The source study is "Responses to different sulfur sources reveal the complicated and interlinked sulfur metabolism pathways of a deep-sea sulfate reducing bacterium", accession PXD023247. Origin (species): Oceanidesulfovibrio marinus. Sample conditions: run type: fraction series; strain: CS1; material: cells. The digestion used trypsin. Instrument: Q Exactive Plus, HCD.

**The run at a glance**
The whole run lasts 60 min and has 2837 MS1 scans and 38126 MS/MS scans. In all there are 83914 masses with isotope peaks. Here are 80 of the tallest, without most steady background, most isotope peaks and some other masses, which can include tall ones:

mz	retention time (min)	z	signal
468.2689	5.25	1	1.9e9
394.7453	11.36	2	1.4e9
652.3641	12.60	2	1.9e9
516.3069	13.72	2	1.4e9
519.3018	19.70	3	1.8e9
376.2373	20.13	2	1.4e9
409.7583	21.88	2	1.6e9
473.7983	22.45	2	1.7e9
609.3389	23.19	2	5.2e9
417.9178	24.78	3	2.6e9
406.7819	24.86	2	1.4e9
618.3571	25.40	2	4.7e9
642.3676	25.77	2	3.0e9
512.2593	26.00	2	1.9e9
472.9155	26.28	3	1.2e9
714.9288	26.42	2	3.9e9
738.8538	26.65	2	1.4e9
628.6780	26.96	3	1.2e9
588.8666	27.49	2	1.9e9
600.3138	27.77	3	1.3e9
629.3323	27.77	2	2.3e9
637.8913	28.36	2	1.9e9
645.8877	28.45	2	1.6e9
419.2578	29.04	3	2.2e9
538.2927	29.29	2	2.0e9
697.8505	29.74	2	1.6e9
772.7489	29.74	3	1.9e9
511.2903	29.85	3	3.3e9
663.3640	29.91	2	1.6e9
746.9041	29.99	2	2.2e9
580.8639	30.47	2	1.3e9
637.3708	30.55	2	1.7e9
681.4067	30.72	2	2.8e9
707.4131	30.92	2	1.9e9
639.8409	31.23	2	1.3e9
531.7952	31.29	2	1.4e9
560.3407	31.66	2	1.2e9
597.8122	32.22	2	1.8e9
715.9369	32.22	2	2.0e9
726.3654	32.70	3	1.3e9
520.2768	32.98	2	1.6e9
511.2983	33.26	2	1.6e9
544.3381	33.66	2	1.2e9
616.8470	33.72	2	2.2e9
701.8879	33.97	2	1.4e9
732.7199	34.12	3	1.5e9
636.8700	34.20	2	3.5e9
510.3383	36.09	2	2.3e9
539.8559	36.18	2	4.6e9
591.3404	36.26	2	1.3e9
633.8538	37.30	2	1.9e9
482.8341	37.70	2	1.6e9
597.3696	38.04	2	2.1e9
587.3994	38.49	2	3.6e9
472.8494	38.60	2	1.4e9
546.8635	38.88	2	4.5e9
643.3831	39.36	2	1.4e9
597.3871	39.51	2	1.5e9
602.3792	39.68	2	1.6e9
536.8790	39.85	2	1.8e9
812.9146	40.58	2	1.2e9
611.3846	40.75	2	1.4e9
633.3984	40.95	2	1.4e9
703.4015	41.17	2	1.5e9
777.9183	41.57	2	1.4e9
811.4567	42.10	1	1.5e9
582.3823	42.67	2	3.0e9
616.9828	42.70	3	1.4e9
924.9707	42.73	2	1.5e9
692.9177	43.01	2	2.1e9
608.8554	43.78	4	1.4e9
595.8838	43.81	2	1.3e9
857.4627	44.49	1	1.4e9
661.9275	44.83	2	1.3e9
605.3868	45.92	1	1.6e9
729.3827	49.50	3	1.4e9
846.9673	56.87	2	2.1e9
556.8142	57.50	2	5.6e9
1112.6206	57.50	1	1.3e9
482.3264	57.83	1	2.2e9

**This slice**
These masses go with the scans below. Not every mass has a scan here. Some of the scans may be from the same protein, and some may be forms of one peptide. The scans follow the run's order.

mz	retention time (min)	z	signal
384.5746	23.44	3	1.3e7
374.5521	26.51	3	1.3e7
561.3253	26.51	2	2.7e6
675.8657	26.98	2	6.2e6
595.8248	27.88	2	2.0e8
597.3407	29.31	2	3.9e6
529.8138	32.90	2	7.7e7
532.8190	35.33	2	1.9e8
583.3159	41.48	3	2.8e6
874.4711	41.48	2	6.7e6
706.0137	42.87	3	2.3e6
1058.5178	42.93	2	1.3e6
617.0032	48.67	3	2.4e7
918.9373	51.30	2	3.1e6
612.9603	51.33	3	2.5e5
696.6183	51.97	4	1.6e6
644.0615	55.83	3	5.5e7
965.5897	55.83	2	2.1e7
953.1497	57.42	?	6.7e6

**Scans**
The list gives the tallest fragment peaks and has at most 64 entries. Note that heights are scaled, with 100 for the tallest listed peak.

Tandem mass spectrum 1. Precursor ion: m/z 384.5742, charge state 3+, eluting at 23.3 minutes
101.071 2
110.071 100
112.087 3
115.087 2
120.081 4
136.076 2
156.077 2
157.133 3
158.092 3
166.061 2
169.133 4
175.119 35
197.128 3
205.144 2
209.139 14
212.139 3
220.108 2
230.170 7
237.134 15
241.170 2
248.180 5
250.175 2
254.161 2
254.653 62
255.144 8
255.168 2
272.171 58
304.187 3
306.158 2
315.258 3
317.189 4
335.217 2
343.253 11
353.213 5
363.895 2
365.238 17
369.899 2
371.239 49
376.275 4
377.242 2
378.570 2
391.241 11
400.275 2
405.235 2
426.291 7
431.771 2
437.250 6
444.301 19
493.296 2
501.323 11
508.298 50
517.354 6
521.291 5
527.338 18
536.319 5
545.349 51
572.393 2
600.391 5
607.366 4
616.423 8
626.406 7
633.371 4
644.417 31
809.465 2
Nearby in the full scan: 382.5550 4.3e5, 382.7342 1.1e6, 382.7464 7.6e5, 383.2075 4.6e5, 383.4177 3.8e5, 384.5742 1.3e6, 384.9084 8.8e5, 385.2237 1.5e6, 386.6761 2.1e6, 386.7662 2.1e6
Best hit: (tmt)-LTTVHVPR (99%)
Interpreted peaks: 175.119 y(1), 272.171 y(2), 371.239 y(3), 508.298 y(4), 254.653 y(4)++, 607.366 y(5), 304.187 y(5)++, 809.465 y(7), 405.235 y(7)++, 343.253 b(1), 444.301 b(2), 545.349 b(3), 644.417 b(4), 391.241 b(5)++, 158.092 y(1)-NH3, 254.161 y(2)-H2O, 255.144 y(2)-NH3, 426.291 b(2)-H2O, 527.338 b(3)-H2O, 626.406 b(4)-H2O, 431.771 b(6)-H2O++, 315.258 a(1), 517.354 a(3), 616.423 a(4), 378.570 precursor-H2O+++, 169.133 int. VP-CO, 197.128 int. VP, 209.139 int. VH-CO, 237.134 int. VH, 437.250 int. TVHV, 110.071 imm. H, 112.087 imm. R-NH3, 230.170 whole tag

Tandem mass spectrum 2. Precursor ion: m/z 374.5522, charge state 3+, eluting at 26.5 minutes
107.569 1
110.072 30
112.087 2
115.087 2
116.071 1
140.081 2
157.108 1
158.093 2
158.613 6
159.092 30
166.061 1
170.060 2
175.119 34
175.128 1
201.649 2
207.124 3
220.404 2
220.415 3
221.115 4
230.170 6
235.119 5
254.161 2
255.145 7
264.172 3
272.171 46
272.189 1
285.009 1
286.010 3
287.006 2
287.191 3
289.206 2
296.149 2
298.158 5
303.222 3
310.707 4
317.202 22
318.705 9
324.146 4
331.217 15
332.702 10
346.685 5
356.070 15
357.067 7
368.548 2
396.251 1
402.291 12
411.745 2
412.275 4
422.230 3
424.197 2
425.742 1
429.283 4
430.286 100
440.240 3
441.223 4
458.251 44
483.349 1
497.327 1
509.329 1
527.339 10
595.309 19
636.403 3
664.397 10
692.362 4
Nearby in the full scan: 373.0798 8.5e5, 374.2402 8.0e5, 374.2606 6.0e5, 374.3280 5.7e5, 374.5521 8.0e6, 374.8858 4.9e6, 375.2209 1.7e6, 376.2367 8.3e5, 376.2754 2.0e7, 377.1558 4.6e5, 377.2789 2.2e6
Best hit: (tmt)-SLPHWPR (99%)
Interpreted peaks: 175.119 y(1), 272.171 y(2), 458.251 y(3), 595.309 y(4), 298.158 y(4)++, 692.362 y(5), 346.685 y(5)++, 317.202 b(1), 430.286 b(2), 527.339 b(3), 664.397 b(4), 332.702 b(4)++, 425.742 b(5)++, 157.108 y(1)-H2O, 158.093 y(1)-NH3, 254.161 y(2)-H2O, 255.145 y(2)-NH3, 440.240 y(3)-H2O, 441.223 y(3)-NH3, 221.115 y(3)-NH3++, 412.275 b(2)-H2O, 509.329 b(3)-H2O, 289.206 a(1), 402.291 a(2), 636.403 a(4), 368.548 precursor-H2O+++, 207.124 int. PH-CO, 235.119 int. PH, 296.149 int. HW-CO, 324.146 int. HW, 110.072 imm. H, 112.087 imm. R-NH3, 159.092 imm. W, 230.170 whole tag

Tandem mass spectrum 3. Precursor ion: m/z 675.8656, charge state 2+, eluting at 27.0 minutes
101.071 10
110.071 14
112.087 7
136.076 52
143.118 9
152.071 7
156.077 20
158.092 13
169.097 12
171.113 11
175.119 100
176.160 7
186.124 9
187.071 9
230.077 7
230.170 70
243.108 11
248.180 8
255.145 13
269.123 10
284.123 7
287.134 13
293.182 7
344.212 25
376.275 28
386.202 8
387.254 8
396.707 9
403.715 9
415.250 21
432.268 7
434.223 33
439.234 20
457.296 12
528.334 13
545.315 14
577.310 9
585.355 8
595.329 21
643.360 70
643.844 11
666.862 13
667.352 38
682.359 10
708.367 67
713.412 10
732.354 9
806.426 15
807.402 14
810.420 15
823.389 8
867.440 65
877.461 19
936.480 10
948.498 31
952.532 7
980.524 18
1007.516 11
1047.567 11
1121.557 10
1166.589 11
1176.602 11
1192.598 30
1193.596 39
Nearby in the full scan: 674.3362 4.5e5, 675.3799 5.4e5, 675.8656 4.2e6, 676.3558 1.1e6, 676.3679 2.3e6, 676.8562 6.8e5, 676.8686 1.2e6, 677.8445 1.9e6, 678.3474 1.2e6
Best hit: (tmt)-NALDYAAVER (99%)
Interpreted peaks: 175.119 y(1), 708.367 y(6), 823.389 y(7), 936.480 y(8), 1007.516 y(9), 344.212 b(1), 415.250 b(2), 528.334 b(3), 643.360 b(4), 806.426 b(5), 877.461 b(6), 948.498 b(7), 1047.567 b(8), 1176.602 b(9), 158.092 y(1)-NH3, 287.134 y(2)-NH3, 386.202 y(3)-NH3, 387.254 a(2), 666.862 precursor-H2O++, 667.352 precursor-NH3++, 143.118 int. AV-CO, 171.113 int. AV, 112.087 imm. R-NH3, 136.076 imm. Y, 230.170 whole tag

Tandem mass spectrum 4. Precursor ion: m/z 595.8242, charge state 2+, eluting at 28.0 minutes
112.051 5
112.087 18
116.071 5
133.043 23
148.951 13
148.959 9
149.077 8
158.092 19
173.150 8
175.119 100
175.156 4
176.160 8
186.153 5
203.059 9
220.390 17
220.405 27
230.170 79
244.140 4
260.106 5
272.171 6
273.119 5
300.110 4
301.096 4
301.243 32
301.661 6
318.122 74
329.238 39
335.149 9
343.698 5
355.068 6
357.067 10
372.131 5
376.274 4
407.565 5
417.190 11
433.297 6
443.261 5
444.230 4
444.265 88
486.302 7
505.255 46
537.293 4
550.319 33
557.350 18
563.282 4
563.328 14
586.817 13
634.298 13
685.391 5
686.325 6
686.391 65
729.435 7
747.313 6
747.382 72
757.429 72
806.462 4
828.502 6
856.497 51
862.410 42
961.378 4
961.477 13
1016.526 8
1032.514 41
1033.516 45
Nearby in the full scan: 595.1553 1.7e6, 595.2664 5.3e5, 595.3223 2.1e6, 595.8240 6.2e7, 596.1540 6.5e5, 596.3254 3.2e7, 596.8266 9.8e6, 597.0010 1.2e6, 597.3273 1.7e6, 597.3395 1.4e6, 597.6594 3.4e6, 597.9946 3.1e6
Best hit: (tmt)-VDIEAVC(cam)R (99%)
Interpreted peaks: 175.119 y(1), 335.149 y(2), 505.255 y(4), 634.298 y(5), 747.382 y(6), 862.410 y(7), 329.238 b(1), 444.265 b(2), 557.350 b(3), 686.391 b(4), 757.429 b(5), 856.497 b(6), 1016.526 b(7), 158.092 y(1)-NH3, 318.122 y(2)-NH3, 417.190 y(3)-NH3, 301.243 a(1), 729.435 a(5), 828.502 a(6), 586.817 precursor-H2O++, 260.106 int. VC(cam), 112.087 imm. R-NH3, 133.043 imm. C(cam), 230.170 whole tag

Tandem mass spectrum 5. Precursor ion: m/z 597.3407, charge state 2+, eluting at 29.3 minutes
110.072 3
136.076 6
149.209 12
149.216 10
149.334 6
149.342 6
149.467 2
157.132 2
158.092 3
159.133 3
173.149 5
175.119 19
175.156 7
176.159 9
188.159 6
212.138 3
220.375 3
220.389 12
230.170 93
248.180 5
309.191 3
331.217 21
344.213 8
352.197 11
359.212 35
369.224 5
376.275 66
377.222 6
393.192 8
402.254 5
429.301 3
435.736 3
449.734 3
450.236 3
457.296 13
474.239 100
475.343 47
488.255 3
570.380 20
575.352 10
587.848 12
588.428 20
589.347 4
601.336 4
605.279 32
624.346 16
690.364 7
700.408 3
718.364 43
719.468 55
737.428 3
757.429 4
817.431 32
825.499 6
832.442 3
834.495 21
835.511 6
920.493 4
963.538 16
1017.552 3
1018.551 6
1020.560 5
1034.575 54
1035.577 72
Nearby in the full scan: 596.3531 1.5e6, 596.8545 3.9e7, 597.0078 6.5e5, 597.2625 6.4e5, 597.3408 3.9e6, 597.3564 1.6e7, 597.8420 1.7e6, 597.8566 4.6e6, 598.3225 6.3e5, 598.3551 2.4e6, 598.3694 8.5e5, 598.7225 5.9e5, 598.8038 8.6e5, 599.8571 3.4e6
Best hit: (tmt)-EELVGYVR (90%)
Interpreted peaks: 175.119 y(1), 359.212 b(1), 488.255 b(2), 601.336 b(3), 700.408 b(4), 757.429 b(5), 920.493 b(6), 158.092 y(1)-NH3, 331.217 a(1), 136.076 imm. Y, 230.170 whole tag

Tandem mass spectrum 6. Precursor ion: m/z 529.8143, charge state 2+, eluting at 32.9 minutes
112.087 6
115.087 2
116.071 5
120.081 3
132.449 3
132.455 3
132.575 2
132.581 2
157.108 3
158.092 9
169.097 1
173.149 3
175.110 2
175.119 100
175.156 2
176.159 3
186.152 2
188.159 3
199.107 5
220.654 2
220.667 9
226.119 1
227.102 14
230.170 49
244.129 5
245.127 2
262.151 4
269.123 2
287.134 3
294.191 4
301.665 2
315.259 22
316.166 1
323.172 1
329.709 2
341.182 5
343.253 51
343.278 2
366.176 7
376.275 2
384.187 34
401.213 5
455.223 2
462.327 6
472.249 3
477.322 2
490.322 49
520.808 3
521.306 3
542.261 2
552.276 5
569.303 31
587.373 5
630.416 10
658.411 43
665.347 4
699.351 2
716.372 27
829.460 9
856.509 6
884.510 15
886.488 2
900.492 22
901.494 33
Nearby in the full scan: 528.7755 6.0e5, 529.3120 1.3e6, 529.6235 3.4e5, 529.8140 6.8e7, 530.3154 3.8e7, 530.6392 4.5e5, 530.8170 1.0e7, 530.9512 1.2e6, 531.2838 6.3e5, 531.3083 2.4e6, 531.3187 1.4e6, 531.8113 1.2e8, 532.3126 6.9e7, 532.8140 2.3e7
Best hit: (tmt)-LFPAPER (98%)
Interpreted peaks: 175.119 y(1), 401.213 y(3), 472.249 y(4), 569.303 y(5), 716.372 y(6), 343.253 b(1), 490.322 b(2), 587.373 b(3), 658.411 b(4), 884.510 b(6), 157.108 y(1)-H2O, 158.092 y(1)-NH3, 287.134 y(2)-NH3, 384.187 y(3)-NH3, 455.223 y(4)-NH3, 552.276 y(5)-NH3, 699.351 y(6)-NH3, 315.259 a(1), 462.327 a(2), 630.416 a(4), 856.509 a(6), 520.808 precursor-H2O++, 169.097 int. PA, 199.107 int. PE-CO, 227.102 int. PE, 245.127 int. FP, 316.166 int. FPA, 112.087 imm. R-NH3, 120.081 imm. F, 230.170 whole tag, 521.306 precursor-H2O++ 13C

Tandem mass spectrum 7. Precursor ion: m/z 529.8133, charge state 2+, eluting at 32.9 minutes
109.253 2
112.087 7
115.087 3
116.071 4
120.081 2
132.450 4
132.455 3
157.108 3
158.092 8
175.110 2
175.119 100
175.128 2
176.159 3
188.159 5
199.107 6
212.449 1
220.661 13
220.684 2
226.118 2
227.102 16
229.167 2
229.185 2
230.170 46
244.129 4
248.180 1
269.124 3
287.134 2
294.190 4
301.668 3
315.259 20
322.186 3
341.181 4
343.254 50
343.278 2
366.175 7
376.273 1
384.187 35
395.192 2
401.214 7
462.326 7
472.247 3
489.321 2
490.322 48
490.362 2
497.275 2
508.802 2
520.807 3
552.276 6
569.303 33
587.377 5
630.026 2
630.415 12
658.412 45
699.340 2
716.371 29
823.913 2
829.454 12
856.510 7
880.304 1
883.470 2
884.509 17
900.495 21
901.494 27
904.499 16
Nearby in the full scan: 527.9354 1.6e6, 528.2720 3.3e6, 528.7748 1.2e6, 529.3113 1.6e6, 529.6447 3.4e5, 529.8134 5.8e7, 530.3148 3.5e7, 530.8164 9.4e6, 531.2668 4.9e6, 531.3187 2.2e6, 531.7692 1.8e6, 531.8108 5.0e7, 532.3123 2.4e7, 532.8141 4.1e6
Same precursor as scan 6 and at about the same time. Shared peaks include scan 6's b(3), b(4), b(6), y(1), y(3), y(4), y(5) and y(6).
Best hit: (tmt)-LFPAPER (98%)
Interpreted peaks: 175.119 y(1), 401.214 y(3), 472.247 y(4), 569.303 y(5), 716.371 y(6), 343.254 b(1), 490.322 b(2), 587.377 b(3), 658.412 b(4), 884.509 b(6), 157.108 y(1)-H2O, 158.092 y(1)-NH3, 287.134 y(2)-NH3, 384.187 y(3)-NH3, 552.276 y(5)-NH3, 699.340 y(6)-NH3, 315.259 a(1), 462.326 a(2), 630.415 a(4), 856.510 a(6), 520.807 precursor-H2O++, 199.107 int. PE-CO, 227.102 int. PE, 395.192 int. PAPE, 112.087 imm. R-NH3, 120.081 imm. F, 230.170 whole tag

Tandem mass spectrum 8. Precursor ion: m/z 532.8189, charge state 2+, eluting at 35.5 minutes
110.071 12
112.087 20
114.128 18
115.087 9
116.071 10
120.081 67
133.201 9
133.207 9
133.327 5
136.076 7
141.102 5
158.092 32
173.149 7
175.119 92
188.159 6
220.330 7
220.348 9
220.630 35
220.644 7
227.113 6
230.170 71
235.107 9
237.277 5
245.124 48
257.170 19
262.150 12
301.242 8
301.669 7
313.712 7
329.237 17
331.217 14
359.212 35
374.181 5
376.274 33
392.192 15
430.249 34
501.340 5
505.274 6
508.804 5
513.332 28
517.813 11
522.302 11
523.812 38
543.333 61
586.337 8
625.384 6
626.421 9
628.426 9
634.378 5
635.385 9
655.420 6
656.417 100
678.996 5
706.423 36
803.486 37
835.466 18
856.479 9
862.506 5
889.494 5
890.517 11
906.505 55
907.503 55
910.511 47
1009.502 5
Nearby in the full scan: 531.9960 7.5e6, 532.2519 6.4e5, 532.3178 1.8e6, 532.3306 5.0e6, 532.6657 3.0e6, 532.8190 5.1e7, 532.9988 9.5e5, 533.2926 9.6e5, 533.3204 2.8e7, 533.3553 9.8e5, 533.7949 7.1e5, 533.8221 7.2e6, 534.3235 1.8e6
Best hit: (tmt)-EALLFSR (85%)
Interpreted peaks: 175.119 y(1), 262.150 y(2), 522.302 y(4), 635.385 y(5), 706.423 y(6), 359.212 b(1), 430.249 b(2), 543.333 b(3), 656.417 b(4), 803.486 b(5), 890.517 b(6), 158.092 y(1)-NH3, 245.124 y(2)-NH3, 392.192 y(3)-NH3, 505.274 y(4)-NH3, 331.217 a(1), 628.426 a(4), 523.812 precursor-H2O++, 235.107 int. FS, 112.087 imm. R-NH3, 120.081 imm. F, 230.170 whole tag

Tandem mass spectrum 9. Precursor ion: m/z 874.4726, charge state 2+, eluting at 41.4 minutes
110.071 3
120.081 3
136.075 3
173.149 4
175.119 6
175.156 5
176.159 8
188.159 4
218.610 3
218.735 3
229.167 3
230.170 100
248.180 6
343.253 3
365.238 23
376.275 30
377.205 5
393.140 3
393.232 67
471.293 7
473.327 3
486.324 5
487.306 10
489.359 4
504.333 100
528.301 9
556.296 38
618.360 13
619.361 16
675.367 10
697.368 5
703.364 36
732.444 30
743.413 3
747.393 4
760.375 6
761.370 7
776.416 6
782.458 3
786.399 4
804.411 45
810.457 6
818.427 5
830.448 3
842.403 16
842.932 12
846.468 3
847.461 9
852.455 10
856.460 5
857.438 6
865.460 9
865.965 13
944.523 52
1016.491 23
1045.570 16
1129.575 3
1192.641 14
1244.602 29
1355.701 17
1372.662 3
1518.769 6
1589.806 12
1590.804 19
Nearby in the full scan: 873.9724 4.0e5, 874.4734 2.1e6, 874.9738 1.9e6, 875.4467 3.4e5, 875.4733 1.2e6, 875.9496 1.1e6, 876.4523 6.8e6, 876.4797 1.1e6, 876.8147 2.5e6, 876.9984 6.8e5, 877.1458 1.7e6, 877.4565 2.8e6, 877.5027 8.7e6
Best hit: (tmt)-YYFTPDIDQK(tmt) (99%)
Interpreted peaks: 376.275 y(1), 504.333 y(2), 619.361 y(3), 732.444 y(4), 944.523 y(6), 1045.570 y(7), 1192.641 y(8), 1355.701 y(9), 393.232 b(1), 556.296 b(2), 703.364 b(3), 804.411 b(4), 1016.491 b(6), 1129.575 b(7), 1244.602 b(8), 1372.662 b(9), 486.324 y(2)-H2O, 487.306 y(2)-NH3, 830.448 y(5)-NH3, 786.399 b(4)-H2O, 365.238 a(1), 528.301 a(2), 675.367 a(3), 776.416 a(4), 865.460 precursor-H2O++, 120.081 imm. F, 136.075 imm. Y, 230.170 whole tag, 865.965 precursor-H2O++ 13C

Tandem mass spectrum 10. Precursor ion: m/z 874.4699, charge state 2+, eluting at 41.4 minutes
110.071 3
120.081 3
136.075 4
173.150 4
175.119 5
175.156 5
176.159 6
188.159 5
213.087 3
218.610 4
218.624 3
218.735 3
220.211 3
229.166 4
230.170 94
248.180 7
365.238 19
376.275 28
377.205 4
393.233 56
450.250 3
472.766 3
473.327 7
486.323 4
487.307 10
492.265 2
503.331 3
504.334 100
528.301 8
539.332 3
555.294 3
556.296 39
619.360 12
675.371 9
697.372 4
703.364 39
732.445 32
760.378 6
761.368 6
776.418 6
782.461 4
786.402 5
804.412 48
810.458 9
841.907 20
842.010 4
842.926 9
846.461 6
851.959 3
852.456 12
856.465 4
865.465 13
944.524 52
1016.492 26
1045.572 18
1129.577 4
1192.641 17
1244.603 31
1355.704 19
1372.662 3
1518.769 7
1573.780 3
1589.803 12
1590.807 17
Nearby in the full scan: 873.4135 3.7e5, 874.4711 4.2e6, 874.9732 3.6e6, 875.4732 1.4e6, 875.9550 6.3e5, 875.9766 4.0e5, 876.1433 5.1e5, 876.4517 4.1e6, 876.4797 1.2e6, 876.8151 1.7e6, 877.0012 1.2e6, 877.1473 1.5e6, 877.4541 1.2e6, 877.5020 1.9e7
The same precursor as scan 9 and at about the same time. The peaks in common include scan 9's y(1), y(2), y(3), y(4), y(6), y(7), y(8) and y(9).
Best hit: (tmt)-YYFTPDIDQK(tmt) (99%)
Interpreted peaks: 376.275 y(1), 504.334 y(2), 619.360 y(3), 732.445 y(4), 944.524 y(6), 472.766 y(6)++, 1045.572 y(7), 1192.641 y(8), 1355.704 y(9), 393.233 b(1), 556.296 b(2), 703.364 b(3), 804.412 b(4), 1016.492 b(6), 1129.577 b(7), 1244.603 b(8), 1372.662 b(9), 486.323 y(2)-H2O, 487.307 y(2)-NH3, 786.402 b(4)-H2O, 365.238 a(1), 528.301 a(2), 675.371 a(3), 776.418 a(4), 865.465 precursor-H2O++, 213.087 int. PD, 120.081 imm. F, 136.075 imm. Y, 230.170 whole tag

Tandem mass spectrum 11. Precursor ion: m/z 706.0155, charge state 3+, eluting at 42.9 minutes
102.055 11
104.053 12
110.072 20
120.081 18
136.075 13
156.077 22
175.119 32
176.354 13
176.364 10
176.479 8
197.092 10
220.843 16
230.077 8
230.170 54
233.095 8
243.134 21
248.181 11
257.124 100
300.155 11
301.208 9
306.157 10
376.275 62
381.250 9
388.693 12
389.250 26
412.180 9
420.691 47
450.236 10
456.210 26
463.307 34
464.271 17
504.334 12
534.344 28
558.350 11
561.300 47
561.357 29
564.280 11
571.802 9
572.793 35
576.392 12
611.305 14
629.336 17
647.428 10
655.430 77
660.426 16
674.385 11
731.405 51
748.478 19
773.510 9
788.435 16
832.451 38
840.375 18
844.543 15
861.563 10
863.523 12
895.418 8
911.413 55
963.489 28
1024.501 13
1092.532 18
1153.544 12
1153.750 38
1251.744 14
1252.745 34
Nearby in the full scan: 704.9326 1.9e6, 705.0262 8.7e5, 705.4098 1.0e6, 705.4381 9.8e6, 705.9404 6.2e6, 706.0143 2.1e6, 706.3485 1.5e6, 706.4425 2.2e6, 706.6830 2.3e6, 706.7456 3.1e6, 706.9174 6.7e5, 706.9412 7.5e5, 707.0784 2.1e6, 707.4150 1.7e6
Best hit: (tmt)-AYM(ox)NDALEMTGLGDTIR (99%)
Interpreted peaks: 175.119 y(1), 389.250 y(3), 561.300 y(5), 674.385 y(6), 731.405 y(7), 832.451 y(8), 963.489 y(9), 1092.532 y(10), 301.208 b(1), 464.271 b(2), 611.305 b(3), 840.375 b(5), 911.413 b(6), 1024.501 b(7), 1153.544 b(8), 300.155 int. DAL, 102.055 imm. E, 104.053 imm. M, 136.075 imm. Y, 230.170 whole tag

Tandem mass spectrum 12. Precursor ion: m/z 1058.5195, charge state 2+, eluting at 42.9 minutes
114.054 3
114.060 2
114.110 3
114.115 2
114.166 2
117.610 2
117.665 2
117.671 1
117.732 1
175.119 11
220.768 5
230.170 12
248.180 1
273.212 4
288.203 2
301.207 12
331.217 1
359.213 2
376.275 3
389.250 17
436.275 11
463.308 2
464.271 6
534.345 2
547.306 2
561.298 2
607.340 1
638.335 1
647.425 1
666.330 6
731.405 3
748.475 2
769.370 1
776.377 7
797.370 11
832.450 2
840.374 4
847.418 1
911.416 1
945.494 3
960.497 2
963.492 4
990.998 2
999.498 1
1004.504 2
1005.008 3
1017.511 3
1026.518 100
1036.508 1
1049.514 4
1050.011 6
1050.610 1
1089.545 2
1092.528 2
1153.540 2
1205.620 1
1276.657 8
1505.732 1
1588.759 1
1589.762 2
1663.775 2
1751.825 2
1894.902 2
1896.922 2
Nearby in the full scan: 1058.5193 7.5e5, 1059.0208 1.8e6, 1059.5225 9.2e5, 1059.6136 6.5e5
The same neutral mass as scan 11, at another charge and at about the same time. The peaks in common include scan 11's b(8), y(1), y(3), y(5), y(7), y(8), y(9) and y(10).
Best hit: (tmt)-AYM(ox)NDALEMTGLGDTIR (99%)
Interpreted peaks: 175.119 y(1), 288.203 y(2), 389.250 y(3), 561.298 y(5), 731.405 y(7), 832.450 y(8), 963.492 y(9), 1092.528 y(10), 1205.620 y(11), 1276.657 y(12), 1505.732 y(14), 301.207 b(1), 464.271 b(2), 840.374 b(5), 911.416 b(6), 1153.540 b(8), 1588.759 y(15)-CH4SO, 1751.825 y(16)-CH4SO, 547.306 b(3)-CH4SO, 776.377 b(5)-CH4SO, 847.418 b(6)-CH4SO, 960.497 b(7)-CH4SO, 1089.545 b(8)-CH4SO, 1663.775 b(14)-CH4SO, 273.212 a(1), 436.275 a(2), 1026.518 precursor-CH4SO++, 1049.514 precursor-H2O++, 1050.011 precursor-NH3++, 230.170 whole tag, 1589.762 y(15)-CH4SO 13C

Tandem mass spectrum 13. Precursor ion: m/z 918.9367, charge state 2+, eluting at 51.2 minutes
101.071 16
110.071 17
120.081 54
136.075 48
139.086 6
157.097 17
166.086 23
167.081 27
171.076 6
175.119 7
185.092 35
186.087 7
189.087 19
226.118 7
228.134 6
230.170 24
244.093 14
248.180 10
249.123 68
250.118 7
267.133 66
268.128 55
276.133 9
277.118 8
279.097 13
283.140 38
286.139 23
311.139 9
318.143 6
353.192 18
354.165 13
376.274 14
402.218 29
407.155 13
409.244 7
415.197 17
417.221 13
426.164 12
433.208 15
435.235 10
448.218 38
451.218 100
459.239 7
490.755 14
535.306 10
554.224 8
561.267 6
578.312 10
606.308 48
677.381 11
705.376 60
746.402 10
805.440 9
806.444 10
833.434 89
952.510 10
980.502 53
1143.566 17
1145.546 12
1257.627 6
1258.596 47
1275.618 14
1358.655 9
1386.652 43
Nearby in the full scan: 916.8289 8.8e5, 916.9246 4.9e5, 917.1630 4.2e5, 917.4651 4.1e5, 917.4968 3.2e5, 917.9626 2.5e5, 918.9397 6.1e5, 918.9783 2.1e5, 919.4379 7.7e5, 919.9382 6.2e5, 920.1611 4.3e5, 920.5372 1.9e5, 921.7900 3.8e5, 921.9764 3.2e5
Best hit: (tmt)-GDGFVQFYDQPSTF (99%)
Interpreted peaks: 166.086 y(1), 267.133 y(2), 354.165 y(3), 451.218 y(4), 402.218 b(2), 459.239 b(3), 606.308 b(4), 705.376 b(5), 833.434 b(6), 980.502 b(7), 1143.566 b(8), 1258.596 b(9), 1386.652 b(10), 249.123 y(2)-H2O, 433.208 y(4)-H2O, 561.267 y(5)-H2O, 578.312 a(4), 677.381 a(5), 805.440 a(6), 952.510 a(7), 1358.655 a(10), 157.097 int. PS-CO, 167.081 int. PS-H2O, 171.076 int. ST-H2O, 185.092 int. PS, 189.087 int. ST, 226.118 int. QP, 228.134 int. VQ, 244.093 int. DQ, 268.128 int. PST-H2O, 276.133 int. QF, 279.097 int. YD, 286.139 int. PST, 311.139 int. FY, 407.155 int. YDQ, 426.164 int. FYD, 554.224 int. QFYD, 101.071 imm. Q, 120.081 imm. F, 136.075 imm. Y, 230.170 whole tag

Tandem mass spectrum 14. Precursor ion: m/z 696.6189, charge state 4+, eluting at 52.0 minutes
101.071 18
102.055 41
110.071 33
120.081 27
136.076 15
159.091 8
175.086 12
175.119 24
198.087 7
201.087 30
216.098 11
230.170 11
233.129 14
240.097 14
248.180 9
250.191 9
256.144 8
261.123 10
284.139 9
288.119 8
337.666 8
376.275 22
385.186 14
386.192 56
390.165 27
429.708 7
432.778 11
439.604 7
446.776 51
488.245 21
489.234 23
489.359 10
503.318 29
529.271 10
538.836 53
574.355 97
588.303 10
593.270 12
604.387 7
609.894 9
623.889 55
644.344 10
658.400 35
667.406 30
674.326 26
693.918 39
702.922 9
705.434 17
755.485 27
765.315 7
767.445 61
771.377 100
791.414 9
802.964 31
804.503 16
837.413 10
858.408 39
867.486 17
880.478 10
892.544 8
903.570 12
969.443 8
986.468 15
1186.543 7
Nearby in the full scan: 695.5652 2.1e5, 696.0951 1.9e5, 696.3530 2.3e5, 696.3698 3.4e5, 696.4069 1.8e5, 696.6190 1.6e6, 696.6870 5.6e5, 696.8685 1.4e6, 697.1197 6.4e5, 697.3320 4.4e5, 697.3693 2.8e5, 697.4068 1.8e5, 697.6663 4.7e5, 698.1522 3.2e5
Best hit: (tmt)-LALLDHLAAVSAEAEQSPWM(ox)TER (75%); alternatively (tmt)-LALLDHLAAVSAEAEQSPW(ox)MTER (10%)
The fragments leave the site open.
Interpreted peaks for the leading candidate: 175.119 y(1), 755.485 b(5), 892.544 b(6), 446.776 b(6)++, 503.318 b(7)++, 538.836 b(8)++, 574.355 b(9)++, 623.889 b(10)++, 667.406 b(11)++, 702.922 b(12)++, 767.445 b(13)++, 802.964 b(14)++, 867.486 b(15)++, 488.245 y(4)-CH4SO, 674.326 y(5)-CH4SO, 771.377 y(6)-CH4SO, 858.408 y(7)-CH4SO, 986.468 y(8)-CH4SO, 1186.543 y(10)-CH4SO, 658.400 b(11)-H2O++, 693.918 b(12)-H2O++, 198.087 int. QS-H2O, 201.087 int. AE, 216.098 int. QS, 256.144 int. PW-CO, 284.139 int. PW, 288.119 int. SAE, 101.071 imm. Q, 102.055 imm. E, 110.071 imm. H, 159.091 imm. W, 230.170 whole tag

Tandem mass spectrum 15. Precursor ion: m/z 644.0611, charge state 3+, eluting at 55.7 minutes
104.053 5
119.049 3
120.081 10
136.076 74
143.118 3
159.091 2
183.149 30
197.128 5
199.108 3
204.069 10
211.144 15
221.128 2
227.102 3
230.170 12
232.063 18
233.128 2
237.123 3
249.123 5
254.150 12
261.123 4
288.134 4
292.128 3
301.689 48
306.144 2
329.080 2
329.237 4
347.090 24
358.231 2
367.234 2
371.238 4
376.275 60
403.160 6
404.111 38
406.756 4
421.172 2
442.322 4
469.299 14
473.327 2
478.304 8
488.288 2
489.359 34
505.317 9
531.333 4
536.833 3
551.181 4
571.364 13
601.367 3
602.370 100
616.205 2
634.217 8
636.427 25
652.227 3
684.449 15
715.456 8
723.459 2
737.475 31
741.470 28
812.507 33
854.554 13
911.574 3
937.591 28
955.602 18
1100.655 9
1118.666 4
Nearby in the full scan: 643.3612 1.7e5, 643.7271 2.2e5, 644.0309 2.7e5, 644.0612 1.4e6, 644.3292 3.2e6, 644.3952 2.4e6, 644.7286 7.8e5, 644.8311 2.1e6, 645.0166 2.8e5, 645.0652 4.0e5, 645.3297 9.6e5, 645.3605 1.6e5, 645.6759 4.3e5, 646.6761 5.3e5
Best hit: (tmt)-VLELGLTYPLPEK(tmt) (99%)
Interpreted peaks: 376.275 y(1), 505.317 y(2), 602.370 y(3), 301.689 y(3)++, 715.456 y(4), 358.231 y(4)++, 812.507 y(5), 406.756 y(5)++, 488.288 y(6)++, 329.237 b(1), 442.322 b(2), 571.364 b(3), 684.449 b(4), 741.470 b(5), 854.554 b(6), 955.602 b(7), 1118.666 b(8), 723.459 b(5)-H2O, 937.591 b(7)-H2O, 1100.655 b(8)-H2O, 183.149 int. PL-CO, 199.108 int. PE-CO, 211.144 int. PL, 227.102 int. PE, 233.128 int. YP-CO, 261.123 int. YP, 136.076 imm. Y, 230.170 whole tag

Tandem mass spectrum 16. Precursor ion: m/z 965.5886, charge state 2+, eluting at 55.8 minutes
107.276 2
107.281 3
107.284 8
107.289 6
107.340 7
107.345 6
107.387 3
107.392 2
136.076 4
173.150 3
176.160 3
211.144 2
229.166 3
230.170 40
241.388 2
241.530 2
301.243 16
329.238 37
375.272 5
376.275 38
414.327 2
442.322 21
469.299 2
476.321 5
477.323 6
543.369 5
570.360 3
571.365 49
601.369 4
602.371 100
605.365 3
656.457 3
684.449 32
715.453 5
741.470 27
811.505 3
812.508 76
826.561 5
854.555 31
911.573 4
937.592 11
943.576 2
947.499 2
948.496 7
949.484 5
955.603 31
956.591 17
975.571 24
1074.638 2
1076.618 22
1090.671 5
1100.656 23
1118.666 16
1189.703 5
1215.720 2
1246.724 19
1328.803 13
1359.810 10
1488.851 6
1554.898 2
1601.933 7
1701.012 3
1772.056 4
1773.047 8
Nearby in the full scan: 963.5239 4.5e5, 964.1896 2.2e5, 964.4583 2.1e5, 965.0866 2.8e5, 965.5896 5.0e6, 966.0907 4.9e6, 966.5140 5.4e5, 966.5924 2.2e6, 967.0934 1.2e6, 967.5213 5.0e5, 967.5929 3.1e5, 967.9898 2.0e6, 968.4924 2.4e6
Same neutral mass as scan 15, at another charge and at about the same time. The peaks in common include that scan's b(5), b(6), b(7), b(8), y(1), y(3), y(4) and y(5).
Best hit: (tmt)-VLELGLTYPLPEK(tmt) (99%)
Interpreted peaks: 376.275 y(1), 602.371 y(3), 715.453 y(4), 812.508 y(5), 975.571 y(6), 1076.618 y(7), 1189.703 y(8), 1246.724 y(9), 1359.810 y(10), 1488.851 y(11), 1601.933 y(12), 329.238 b(1), 442.322 b(2), 571.365 b(3), 684.449 b(4), 741.470 b(5), 854.555 b(6), 955.603 b(7), 1118.666 b(8), 1215.720 b(9), 1328.803 b(10), 1554.898 b(12), 937.592 b(7)-H2O, 1100.656 b(8)-H2O, 301.243 a(1), 414.327 a(2), 543.369 a(3), 656.457 a(4), 826.561 a(6), 1090.671 a(8), 211.144 int. PL, 136.076 imm. Y, 230.170 whole tag

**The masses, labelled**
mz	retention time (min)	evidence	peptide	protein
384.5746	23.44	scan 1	(tmt)-LTTVHVPR	LacI family DNA-binding transcriptional regulator (A0ABX6NDW7)
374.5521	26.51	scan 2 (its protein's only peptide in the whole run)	(tmt)-SLPHWPR	truB (rests on one peptide)
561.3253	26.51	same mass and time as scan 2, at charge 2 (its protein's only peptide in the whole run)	(tmt)-SLPHWPR	truB (rests on one peptide)
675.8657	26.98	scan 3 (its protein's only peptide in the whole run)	(tmt)-NALDYAAVER	malQ (rests on one peptide)
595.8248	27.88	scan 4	(tmt)-VDIEAVC(cam)R	iorA
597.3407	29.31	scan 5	(tmt)-EELVGYVR	MoxR family ATPase (A0ABX6NA22)
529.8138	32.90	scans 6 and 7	(tmt)-LFPAPER	Biotin attachment protein (A0ABX6NCS3)
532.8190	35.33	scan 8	(tmt)-EALLFSR	iorA
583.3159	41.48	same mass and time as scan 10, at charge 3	(tmt)-YYFTPDIDQK(tmt)	Biotin attachment protein (A0ABX6NCS3)
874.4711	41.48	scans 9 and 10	(tmt)-YYFTPDIDQK(tmt)	Biotin attachment protein (A0ABX6NCS3)
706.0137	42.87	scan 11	(tmt)-AYM(ox)NDALEMTGLGDTIR	iorA
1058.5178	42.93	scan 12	(tmt)-AYM(ox)NDALEMTGLGDTIR	iorA
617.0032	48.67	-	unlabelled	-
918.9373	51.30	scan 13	(tmt)-GDGFVQFYDQPSTF	LacI family DNA-binding transcriptional regulator (A0ABX6NDW7)
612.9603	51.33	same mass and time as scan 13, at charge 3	(tmt)-GDGFVQFYDQPSTF	LacI family DNA-binding transcriptional regulator (A0ABX6NDW7)
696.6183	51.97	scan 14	(tmt)-LALLDHLAAVSAEAEQSPWM(ox)TER (site uncertain)	iorA
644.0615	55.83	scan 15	(tmt)-VLELGLTYPLPEK(tmt)	iorA
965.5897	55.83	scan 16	(tmt)-VLELGLTYPLPEK(tmt)	iorA
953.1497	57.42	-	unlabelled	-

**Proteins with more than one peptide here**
- Scans 1 and 13: 2 peptides of LacI family DNA-binding transcriptional regulator (E8L03_07535, A0ABX6NDW7). These scans cover residues 225-238 and 302-309 of its 346 residues.
- Scans 4, 8, 11, 12, 14, 15 and 16: 5 peptides of Indolepyruvate oxidoreductase subunit IorA (iorA, A0ABX6NCR0). These scans cover residues 160-166, 223-245, 260-289 and 517-524 of its 640 residues.
- Scans 6, 7, 9 and 10: 2 peptides of Biotin attachment protein (E8L03_05445, A0ABX6NCS3). These scans cover residues 116-122 and 125-134 of its 216 residues.